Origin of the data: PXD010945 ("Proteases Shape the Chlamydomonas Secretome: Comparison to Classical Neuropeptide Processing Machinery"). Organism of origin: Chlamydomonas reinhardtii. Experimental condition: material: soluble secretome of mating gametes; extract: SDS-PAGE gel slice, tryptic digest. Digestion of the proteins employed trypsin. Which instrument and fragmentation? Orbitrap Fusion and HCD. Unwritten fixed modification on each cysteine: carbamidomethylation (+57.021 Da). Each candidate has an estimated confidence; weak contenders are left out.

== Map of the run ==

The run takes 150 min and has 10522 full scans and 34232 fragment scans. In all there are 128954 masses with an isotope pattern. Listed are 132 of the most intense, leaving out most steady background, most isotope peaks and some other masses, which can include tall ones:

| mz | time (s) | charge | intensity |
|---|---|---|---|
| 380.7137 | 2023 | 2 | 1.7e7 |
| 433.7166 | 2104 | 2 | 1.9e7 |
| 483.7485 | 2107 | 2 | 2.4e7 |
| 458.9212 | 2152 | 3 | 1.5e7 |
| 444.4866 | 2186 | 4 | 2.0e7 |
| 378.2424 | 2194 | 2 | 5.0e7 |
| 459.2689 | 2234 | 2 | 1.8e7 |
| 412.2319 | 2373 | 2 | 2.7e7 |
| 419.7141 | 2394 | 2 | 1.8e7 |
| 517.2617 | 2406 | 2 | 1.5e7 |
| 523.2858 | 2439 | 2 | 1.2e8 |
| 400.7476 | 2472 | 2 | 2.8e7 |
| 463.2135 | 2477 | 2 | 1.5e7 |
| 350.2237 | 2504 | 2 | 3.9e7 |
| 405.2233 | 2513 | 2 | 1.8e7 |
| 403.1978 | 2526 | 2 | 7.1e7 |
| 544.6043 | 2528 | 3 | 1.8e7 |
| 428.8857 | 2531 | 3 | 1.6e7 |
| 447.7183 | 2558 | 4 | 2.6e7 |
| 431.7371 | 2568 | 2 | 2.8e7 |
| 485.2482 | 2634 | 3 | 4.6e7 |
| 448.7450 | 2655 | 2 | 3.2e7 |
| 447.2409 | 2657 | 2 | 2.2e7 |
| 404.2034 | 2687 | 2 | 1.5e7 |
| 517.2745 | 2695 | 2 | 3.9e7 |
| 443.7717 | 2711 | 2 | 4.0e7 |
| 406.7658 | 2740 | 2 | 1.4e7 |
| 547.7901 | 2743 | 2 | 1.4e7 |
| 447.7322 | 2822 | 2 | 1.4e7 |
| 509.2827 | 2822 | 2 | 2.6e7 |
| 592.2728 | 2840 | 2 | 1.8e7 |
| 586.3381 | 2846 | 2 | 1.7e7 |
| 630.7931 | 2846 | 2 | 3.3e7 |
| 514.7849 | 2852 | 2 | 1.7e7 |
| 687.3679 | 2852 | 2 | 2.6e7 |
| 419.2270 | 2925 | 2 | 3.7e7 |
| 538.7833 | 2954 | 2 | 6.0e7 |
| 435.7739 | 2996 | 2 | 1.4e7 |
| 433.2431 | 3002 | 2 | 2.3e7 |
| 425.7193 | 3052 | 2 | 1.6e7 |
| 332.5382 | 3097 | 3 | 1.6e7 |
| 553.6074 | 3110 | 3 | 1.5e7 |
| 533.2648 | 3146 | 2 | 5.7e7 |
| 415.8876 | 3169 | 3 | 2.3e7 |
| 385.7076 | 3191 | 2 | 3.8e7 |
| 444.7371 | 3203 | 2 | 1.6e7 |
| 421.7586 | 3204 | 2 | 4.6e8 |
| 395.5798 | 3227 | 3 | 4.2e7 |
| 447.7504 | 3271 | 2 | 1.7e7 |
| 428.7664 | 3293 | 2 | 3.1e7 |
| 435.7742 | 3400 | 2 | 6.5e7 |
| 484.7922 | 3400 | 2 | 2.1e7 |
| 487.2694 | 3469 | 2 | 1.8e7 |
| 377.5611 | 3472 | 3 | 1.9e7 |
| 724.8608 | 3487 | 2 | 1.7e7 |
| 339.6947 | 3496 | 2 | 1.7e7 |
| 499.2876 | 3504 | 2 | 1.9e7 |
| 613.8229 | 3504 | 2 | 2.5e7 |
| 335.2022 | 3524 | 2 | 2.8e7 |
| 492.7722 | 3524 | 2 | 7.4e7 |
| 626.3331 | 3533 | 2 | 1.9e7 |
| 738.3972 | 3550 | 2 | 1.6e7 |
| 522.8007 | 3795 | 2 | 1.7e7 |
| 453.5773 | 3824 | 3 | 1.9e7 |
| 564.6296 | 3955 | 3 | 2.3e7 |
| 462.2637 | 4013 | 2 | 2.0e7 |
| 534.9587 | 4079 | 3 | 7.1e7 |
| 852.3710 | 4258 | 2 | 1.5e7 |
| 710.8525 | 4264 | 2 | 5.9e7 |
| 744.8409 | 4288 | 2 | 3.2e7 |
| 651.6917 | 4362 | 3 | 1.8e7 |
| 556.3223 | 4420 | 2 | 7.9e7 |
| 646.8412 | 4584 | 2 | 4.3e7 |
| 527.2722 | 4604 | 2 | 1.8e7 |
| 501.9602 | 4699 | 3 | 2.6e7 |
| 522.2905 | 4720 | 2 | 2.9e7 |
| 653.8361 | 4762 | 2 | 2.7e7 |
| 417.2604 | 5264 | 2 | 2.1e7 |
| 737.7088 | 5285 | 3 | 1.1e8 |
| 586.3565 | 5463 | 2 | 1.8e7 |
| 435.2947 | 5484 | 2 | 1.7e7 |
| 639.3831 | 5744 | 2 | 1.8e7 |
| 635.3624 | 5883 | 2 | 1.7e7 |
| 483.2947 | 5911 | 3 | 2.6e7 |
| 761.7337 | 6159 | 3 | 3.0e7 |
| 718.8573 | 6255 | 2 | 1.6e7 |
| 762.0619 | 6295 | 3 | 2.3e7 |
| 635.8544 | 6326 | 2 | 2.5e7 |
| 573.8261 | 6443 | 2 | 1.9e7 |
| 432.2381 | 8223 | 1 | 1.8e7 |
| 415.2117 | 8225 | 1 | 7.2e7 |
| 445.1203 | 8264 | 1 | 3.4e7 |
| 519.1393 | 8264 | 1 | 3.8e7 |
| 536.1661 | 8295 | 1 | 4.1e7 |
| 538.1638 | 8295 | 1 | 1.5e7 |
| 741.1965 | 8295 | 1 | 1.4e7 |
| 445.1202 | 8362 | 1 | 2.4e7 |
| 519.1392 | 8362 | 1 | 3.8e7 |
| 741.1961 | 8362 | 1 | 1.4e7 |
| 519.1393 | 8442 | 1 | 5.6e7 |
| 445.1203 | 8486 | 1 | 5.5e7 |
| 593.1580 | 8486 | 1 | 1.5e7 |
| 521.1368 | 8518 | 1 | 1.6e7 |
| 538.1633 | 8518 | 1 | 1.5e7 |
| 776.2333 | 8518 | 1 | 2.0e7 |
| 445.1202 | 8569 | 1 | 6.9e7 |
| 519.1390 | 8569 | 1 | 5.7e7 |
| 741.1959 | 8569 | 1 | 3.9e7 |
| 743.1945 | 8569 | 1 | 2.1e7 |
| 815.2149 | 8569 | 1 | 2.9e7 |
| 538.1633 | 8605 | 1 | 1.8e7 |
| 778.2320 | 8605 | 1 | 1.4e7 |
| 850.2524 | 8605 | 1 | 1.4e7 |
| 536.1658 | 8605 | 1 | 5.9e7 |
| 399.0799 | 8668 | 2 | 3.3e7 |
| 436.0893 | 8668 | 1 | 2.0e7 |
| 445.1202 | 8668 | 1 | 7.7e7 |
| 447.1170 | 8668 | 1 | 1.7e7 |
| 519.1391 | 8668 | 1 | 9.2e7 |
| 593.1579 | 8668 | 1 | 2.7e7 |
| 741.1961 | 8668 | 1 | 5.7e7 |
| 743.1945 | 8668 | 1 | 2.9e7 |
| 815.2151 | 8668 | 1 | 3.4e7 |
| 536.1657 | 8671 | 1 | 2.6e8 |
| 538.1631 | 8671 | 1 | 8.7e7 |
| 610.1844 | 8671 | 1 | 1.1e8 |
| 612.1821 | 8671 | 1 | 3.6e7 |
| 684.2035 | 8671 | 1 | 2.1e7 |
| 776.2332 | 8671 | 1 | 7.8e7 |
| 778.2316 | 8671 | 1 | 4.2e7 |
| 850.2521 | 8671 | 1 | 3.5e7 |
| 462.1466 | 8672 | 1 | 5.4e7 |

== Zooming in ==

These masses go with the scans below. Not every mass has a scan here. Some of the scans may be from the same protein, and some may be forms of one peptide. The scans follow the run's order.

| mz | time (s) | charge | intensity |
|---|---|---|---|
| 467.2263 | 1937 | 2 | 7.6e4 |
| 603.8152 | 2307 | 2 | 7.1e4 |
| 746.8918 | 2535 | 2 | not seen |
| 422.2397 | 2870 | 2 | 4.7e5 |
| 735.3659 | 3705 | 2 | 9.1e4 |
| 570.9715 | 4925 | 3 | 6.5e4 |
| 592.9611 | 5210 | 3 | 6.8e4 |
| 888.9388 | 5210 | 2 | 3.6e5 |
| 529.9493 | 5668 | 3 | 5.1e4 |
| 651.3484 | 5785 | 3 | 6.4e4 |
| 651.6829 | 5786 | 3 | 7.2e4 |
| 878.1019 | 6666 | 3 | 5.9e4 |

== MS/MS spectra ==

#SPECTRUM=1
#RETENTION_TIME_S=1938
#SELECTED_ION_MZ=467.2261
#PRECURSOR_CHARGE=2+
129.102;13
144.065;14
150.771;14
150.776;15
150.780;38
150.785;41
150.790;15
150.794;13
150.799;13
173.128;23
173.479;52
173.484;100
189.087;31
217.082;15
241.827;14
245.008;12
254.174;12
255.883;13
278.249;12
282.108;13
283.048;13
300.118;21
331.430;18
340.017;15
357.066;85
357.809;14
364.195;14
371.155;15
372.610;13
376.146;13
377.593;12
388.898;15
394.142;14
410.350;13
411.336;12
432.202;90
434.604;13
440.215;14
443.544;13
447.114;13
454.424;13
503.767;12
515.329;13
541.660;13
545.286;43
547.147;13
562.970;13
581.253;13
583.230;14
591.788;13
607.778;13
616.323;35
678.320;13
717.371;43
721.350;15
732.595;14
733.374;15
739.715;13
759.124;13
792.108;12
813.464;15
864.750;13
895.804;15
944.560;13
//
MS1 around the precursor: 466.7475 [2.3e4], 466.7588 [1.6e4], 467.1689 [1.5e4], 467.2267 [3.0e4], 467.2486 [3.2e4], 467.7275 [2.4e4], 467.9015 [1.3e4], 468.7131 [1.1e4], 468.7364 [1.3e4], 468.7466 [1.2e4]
Sequences that fit: {"DTTALPCR": "99%"}
Source protein: RING-type E3 ubiquitin transferase (CHLRE_03g173900v5, A8IE95)
Peak labels: a(2) 189.087, b(2) 217.082, b(3)-H2O 300.118, b(4)-H2O 371.155, y(3) 432.202, y(4) 545.286, y(5) 616.323, y(6) 717.371

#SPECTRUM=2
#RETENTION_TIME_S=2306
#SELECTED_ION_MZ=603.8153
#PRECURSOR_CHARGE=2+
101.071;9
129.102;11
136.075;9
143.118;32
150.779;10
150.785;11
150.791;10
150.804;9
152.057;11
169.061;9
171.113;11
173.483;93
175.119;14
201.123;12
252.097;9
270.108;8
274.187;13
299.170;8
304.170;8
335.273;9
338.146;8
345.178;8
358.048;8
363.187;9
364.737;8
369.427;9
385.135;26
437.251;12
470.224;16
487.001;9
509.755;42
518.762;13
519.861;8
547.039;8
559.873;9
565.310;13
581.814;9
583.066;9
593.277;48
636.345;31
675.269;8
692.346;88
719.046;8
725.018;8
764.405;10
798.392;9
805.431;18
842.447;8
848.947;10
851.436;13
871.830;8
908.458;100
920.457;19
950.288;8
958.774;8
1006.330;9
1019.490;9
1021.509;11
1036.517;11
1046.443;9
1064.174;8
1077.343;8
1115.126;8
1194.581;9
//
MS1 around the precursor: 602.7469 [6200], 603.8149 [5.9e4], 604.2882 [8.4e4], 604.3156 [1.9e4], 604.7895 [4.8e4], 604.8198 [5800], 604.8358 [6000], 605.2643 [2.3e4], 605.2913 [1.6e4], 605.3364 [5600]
Sequences that fit: {"GLQGSQAQYVR": "99%"}
Source protein: Enoyl reductase (ER) domain-containing protein (CHLRE_10g431550v5, A8IB95)
Peak labels: immonium Q 101.071, immonium Y 136.075, a(2) 143.118, b(2) 171.113, y(1) 175.119, y(2) 274.187, b(3) 299.170, y(3) 437.251, y(9)-H2O++ 509.755, y(9)++ 518.762, y(4) 565.310, y(5) 636.345, y(6) 764.405, y(7) 851.436, y(8) 908.458, y(9)-NH3 1019.490, y(9) 1036.517
Probable co-eluting peptide: EGTDIVTETDK/2 at m/z 604.29, with y(3) 363.187, y(5) 593.277, y(6) 692.346, y(7) 805.431, y(8) 920.457, y(9) 1021.509

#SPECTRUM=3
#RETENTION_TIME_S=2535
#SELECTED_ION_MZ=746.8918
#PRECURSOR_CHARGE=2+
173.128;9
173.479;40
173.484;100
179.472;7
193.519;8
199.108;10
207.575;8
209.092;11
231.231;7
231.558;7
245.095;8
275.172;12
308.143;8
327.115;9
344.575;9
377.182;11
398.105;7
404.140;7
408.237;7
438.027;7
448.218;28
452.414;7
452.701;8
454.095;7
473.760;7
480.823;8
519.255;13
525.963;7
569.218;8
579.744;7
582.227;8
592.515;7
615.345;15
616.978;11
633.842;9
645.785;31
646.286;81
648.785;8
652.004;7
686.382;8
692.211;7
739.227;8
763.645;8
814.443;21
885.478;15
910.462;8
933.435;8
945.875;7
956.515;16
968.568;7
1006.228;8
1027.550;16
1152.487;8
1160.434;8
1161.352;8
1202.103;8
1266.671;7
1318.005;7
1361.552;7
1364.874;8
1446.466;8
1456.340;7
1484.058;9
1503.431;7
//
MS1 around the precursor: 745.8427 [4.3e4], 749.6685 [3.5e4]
Sequences that fit: {"EPPAAAAAGAAPTAAAGK": "90%"}
Source protein: Enoyl reductase (ER) domain-containing protein (CHLRE_10g431550v5, A8IB95)
Peak labels: a(2) 199.108, b(2)-H2O 209.092, y(3) 275.172, b(4)-H2O 377.182, b(5)-H2O 448.218, b(6)-H2O 519.255, y(7) 615.345, y(16)++ 633.842, y(8) 686.382, y(10) 814.443, y(11) 885.478, y(12) 956.515, y(13) 1027.550, y(16) 1266.671

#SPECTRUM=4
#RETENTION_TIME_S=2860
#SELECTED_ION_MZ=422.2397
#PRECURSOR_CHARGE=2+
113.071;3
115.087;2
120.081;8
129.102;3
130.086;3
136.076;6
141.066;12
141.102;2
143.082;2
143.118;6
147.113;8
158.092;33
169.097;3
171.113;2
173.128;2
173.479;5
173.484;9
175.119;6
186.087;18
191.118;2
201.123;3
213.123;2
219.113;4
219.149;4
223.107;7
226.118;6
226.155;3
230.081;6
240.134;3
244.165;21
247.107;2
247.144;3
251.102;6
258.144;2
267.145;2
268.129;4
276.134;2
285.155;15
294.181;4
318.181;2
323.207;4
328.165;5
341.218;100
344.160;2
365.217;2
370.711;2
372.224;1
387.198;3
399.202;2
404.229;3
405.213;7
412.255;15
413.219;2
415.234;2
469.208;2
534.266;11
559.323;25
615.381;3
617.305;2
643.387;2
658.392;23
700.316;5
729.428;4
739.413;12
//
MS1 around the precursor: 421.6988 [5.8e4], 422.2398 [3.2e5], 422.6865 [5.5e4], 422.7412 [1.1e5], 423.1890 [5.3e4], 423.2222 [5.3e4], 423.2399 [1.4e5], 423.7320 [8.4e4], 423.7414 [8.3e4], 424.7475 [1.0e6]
Sequences that fit: {"NAVFAPPK": "99%"}
Source protein: glucose-6-phosphate 1-epimerase (CHLRE_07g347100v5, A8ITZ0)
Peak labels: immonium F 120.081, y(1)-H2O 129.102, y(1)-NH3 130.086, internal AP-CO 141.102, internal AV-CO 143.118, y(1) 147.113, a(2) 158.092, internal AP 169.097, internal AV 171.113, b(2) 186.087, internal FA-CO 191.118, internal FA 219.113, internal VF-CO 219.149, y(2)-H2O 226.155, y(2) 244.165, internal VF 247.144, b(3)-H2O 267.145, b(3)-NH3 268.129, b(3) 285.155, internal AVF 318.181, y(3)-H2O 323.207, y(3) 341.218, y(7)++ 365.217, y(4) 412.255, internal FAPP 413.219, internal VFAP 415.234, y(5) 559.323, y(6) 658.392, y(7) 729.428

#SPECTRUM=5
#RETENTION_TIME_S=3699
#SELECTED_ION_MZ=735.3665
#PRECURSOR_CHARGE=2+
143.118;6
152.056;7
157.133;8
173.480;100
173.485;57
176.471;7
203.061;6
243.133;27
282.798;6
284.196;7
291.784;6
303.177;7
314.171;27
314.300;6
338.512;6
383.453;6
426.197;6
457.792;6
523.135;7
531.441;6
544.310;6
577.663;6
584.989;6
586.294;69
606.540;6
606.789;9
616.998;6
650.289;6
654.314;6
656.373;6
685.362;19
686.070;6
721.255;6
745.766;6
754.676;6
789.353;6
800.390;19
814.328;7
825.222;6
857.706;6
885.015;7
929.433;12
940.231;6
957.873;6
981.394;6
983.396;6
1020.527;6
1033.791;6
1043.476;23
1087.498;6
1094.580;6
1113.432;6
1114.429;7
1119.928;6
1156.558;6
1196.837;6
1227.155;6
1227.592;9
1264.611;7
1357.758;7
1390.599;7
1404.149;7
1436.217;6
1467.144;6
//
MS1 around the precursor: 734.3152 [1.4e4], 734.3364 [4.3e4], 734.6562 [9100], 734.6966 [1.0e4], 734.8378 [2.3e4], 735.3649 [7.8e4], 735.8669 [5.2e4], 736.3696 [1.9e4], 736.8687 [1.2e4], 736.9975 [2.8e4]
Sequences that fit: {"LEALNEDVPGEAGR": "99%"}
Source protein: RING-type E3 ubiquitin transferase (CHLRE_03g173900v5, A8IE95)
Peak labels: b(2) 243.133, y(3) 303.177, b(3) 314.171, y(6) 586.294, y(7) 685.362, y(8) 800.390, y(9) 929.433, y(10) 1043.476, y(11) 1156.558, y(12) 1227.592

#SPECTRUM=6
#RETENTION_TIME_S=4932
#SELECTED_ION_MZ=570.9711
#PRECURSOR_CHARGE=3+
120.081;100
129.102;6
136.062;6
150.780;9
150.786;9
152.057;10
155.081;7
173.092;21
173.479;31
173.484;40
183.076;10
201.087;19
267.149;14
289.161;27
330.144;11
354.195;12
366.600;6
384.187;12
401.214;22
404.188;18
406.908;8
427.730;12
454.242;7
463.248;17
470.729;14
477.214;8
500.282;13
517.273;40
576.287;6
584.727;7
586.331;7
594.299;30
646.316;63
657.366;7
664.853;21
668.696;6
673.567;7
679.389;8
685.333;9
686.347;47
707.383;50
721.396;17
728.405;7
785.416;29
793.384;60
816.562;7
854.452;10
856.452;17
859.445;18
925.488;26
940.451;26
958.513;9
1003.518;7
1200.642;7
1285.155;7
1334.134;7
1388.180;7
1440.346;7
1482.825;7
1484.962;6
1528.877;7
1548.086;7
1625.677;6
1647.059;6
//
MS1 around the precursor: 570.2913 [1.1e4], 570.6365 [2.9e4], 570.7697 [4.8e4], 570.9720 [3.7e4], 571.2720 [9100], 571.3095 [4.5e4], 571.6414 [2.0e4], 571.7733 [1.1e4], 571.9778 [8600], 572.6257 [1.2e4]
Sequences that fit: {"HLGASQIFAVDAVPER picked at isotope +1": "90%"}
Source protein: Enoyl reductase (ER) domain-containing protein (CHLRE_10g431550v5, A8IB95)
Peak labels: immonium F 120.081, b(7)++ 354.195, y(3)-NH3 384.187, y(3) 401.214, b(8)++ 427.730, b(9)-H2O++ 454.242, b(9)++ 463.248, y(4) 500.282, b(6)-H2O 576.287, b(6) 594.299, a(7) 679.389, y(6) 686.347, b(7) 707.383, y(7) 785.416, b(8) 854.452, y(8) 856.452, b(9) 925.488, y(9) 1003.518

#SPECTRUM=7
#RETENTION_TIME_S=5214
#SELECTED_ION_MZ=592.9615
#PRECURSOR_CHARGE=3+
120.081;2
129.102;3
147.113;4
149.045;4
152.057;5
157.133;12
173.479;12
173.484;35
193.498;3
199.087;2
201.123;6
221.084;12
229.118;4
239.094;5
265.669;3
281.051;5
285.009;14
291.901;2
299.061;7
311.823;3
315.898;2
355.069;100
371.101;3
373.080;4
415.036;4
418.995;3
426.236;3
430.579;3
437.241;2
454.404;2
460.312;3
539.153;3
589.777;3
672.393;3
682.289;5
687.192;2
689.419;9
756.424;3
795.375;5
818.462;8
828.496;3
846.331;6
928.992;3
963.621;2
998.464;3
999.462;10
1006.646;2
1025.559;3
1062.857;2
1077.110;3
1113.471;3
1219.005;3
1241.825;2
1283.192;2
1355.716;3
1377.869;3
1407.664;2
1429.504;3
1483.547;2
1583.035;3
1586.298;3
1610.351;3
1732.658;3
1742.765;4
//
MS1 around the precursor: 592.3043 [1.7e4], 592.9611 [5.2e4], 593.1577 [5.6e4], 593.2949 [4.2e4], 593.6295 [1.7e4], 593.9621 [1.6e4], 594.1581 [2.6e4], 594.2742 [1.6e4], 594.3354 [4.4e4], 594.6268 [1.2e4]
Sequences that fit: {"VELCDDNLEQTLTVK": "90%"}
Source protein: glucose-6-phosphate 1-epimerase (CHLRE_07g347100v5, A8ITZ0)
Peak labels: y(1)-H2O 129.102, y(1) 147.113, a(2) 201.123, b(2) 229.118, y(4) 460.312, y(6)-NH3 672.393, y(6) 689.419, y(7) 818.462, b(7) 846.331

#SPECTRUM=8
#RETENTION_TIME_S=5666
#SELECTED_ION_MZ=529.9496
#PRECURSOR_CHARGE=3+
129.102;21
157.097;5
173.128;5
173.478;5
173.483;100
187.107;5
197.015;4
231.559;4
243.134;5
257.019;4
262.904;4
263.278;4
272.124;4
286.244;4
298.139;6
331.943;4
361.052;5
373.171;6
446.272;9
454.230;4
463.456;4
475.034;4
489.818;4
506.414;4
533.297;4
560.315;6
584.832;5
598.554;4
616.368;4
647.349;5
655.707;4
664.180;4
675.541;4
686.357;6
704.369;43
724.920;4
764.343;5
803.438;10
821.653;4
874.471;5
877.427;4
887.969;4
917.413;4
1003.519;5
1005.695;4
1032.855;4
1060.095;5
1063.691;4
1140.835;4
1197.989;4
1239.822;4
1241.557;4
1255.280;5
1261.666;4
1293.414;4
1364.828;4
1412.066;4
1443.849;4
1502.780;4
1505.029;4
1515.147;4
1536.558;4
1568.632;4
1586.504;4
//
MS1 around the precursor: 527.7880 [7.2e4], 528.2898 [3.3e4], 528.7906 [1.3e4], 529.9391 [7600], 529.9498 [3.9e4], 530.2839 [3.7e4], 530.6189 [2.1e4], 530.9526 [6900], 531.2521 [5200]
Sequences that fit: {"GVDTVLEAVGSNSALR": "99%"}
Source protein: Enoyl reductase (ER) domain-containing protein (CHLRE_10g431550v5, A8IB95)
Peak labels: a(2) 129.102, b(2) 157.097, b(3) 272.124, b(4) 373.171, y(4) 446.272, b(5)-H2O 454.230, y(5) 560.315, y(6) 647.349, y(7)-H2O 686.357, y(7) 704.369, y(8) 803.438, y(9) 874.471, y(10) 1003.519

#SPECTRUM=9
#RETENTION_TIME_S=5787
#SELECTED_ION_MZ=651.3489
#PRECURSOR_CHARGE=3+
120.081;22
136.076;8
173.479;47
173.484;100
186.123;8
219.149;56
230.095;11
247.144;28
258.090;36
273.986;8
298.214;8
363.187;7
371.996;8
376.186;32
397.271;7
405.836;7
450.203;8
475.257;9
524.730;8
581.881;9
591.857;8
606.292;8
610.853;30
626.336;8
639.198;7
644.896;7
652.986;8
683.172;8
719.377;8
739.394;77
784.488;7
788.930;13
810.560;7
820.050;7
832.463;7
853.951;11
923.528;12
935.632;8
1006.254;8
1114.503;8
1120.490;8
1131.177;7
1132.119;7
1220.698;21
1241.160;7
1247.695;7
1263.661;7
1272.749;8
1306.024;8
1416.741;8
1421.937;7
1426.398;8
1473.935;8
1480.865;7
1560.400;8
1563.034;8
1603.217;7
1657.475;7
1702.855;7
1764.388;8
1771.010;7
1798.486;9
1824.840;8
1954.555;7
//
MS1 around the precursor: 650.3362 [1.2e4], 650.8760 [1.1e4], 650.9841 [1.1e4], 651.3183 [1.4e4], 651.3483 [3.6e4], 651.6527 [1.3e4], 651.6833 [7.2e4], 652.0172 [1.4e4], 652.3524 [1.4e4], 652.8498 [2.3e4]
Sequences that fit: {"FVEVPCPSIVHAGDAIIK": "90%"}
Source protein: Enoyl reductase (ER) domain-containing protein (CHLRE_10g431550v5, A8IB95)
Peak labels: immonium F 120.081, a(2) 219.149, b(2) 247.144, internal AII 298.214, b(3) 376.186, b(4) 475.257, y(12)++ 610.853, y(14)++ 739.394, y(15)++ 788.930, y(9) 923.528, y(12) 1220.698

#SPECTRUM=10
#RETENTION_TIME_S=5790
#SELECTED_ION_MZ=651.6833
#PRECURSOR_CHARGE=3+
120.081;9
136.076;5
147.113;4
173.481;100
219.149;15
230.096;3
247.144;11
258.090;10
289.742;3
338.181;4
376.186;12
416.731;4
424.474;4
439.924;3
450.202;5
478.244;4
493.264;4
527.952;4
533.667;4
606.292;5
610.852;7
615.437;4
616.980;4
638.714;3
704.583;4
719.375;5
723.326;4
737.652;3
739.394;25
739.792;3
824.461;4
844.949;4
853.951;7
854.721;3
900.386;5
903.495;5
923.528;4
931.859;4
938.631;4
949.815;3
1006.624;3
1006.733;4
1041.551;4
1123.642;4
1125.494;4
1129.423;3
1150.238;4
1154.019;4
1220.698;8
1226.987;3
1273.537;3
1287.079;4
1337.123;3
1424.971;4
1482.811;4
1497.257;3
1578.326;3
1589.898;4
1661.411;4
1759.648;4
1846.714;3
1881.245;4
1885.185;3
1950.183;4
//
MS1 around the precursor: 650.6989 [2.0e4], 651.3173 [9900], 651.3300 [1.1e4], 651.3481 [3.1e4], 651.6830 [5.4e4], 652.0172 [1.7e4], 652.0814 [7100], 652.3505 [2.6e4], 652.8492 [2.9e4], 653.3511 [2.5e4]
Sequences that fit: {"FVEVPCPSIVHAGDAIIK picked at isotope +1": "90%"}
Source protein: Enoyl reductase (ER) domain-containing protein (CHLRE_10g431550v5, A8IB95)
Peak labels: immonium F 120.081, y(1) 147.113, a(2) 219.149, b(2) 247.144, b(3) 376.186, y(12)++ 610.852, y(14)++ 739.394, y(8) 824.461, y(9) 923.528, y(11) 1123.642, y(12) 1220.698

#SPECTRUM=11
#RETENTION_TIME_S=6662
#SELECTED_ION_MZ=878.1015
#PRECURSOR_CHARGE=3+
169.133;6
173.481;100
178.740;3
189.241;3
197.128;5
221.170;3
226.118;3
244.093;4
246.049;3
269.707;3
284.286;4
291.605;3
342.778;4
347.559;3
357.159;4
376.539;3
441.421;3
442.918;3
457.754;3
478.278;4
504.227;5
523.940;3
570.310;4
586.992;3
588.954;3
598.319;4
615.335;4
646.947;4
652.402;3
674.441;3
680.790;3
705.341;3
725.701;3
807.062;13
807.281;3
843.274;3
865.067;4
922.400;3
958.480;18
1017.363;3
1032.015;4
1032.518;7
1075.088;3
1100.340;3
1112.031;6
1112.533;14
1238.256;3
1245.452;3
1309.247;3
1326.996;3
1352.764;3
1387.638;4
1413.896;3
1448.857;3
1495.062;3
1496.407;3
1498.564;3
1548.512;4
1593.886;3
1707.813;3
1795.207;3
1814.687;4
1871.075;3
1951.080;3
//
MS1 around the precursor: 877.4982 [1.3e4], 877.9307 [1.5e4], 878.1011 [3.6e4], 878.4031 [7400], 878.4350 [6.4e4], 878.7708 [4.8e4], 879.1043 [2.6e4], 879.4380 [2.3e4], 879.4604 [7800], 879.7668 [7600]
Sequences that fit: {"GGVPVCFPQFSNFGPLGQQHGFVR": "90%"}
Source protein: glucose-6-phosphate 1-epimerase (CHLRE_07g347100v5, A8ITZ0)
Peak labels: y(4) 478.278, y(11)++ 598.319, y(5) 615.335, y(21)+++ 807.062, y(17)++ 958.480, y(18)++ 1032.015, y(18)++ isotope 1032.518, y(19)++ 1112.031, y(19)++ isotope 1112.533

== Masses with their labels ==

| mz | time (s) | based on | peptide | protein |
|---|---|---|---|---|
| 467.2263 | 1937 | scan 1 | DTTALPCR | RING-type E3 ubiquitin transferase (A8IE95) |
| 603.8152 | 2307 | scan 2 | GLQGSQAQYVR | Enoyl reductase (ER) domain-containing protein (A8IB95) |
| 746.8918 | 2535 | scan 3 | EPPAAAAAGAAPTAAAGK | Enoyl reductase (ER) domain-containing protein (A8IB95) |
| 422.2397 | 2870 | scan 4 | NAVFAPPK | glucose-6-phosphate 1-epimerase (A8ITZ0) |
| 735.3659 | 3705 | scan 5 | LEALNEDVPGEAGR | RING-type E3 ubiquitin transferase (A8IE95) |
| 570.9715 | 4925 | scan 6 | HLGASQIFAVDAVPER picked at isotope +1 | Enoyl reductase (ER) domain-containing protein (A8IB95) |
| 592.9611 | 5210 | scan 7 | VELCDDNLEQTLTVK | glucose-6-phosphate 1-epimerase (A8ITZ0) |
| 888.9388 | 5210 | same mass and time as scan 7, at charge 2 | VELCDDNLEQTLTVK | glucose-6-phosphate 1-epimerase (A8ITZ0) |
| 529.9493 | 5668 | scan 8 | GVDTVLEAVGSNSALR | Enoyl reductase (ER) domain-containing protein (A8IB95) |
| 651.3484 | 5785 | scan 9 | FVEVPCPSIVHAGDAIIK | Enoyl reductase (ER) domain-containing protein (A8IB95) |
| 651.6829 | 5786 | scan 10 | FVEVPCPSIVHAGDAIIK picked at isotope +1 | Enoyl reductase (ER) domain-containing protein (A8IB95) |
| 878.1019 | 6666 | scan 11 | GGVPVCFPQFSNFGPLGQQHGFVR | glucose-6-phosphate 1-epimerase (A8ITZ0) |

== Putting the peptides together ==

- Scans 1 and 5: 2 peptides of RING-type E3 ubiquitin transferase (CHLRE_03g173900v5, A8IE95). These scans cover residues 214-227 and 312-319 of its 368 residues.
- Scans 2, 3, 6, 8, 9 and 10: 5 peptides of Enoyl reductase (ER) domain-containing protein (CHLRE_10g431550v5, A8IB95). These scans cover residues 14-31, 129-139, 202-217, 287-302 and 359-376 of its 417 residues.
- Scans 4, 7 and 11: 3 peptides of glucose-6-phosphate 1-epimerase (CHLRE_07g347100v5, A8ITZ0). These scans cover residues 43-50, 54-77 and 115-129 of its 282 residues.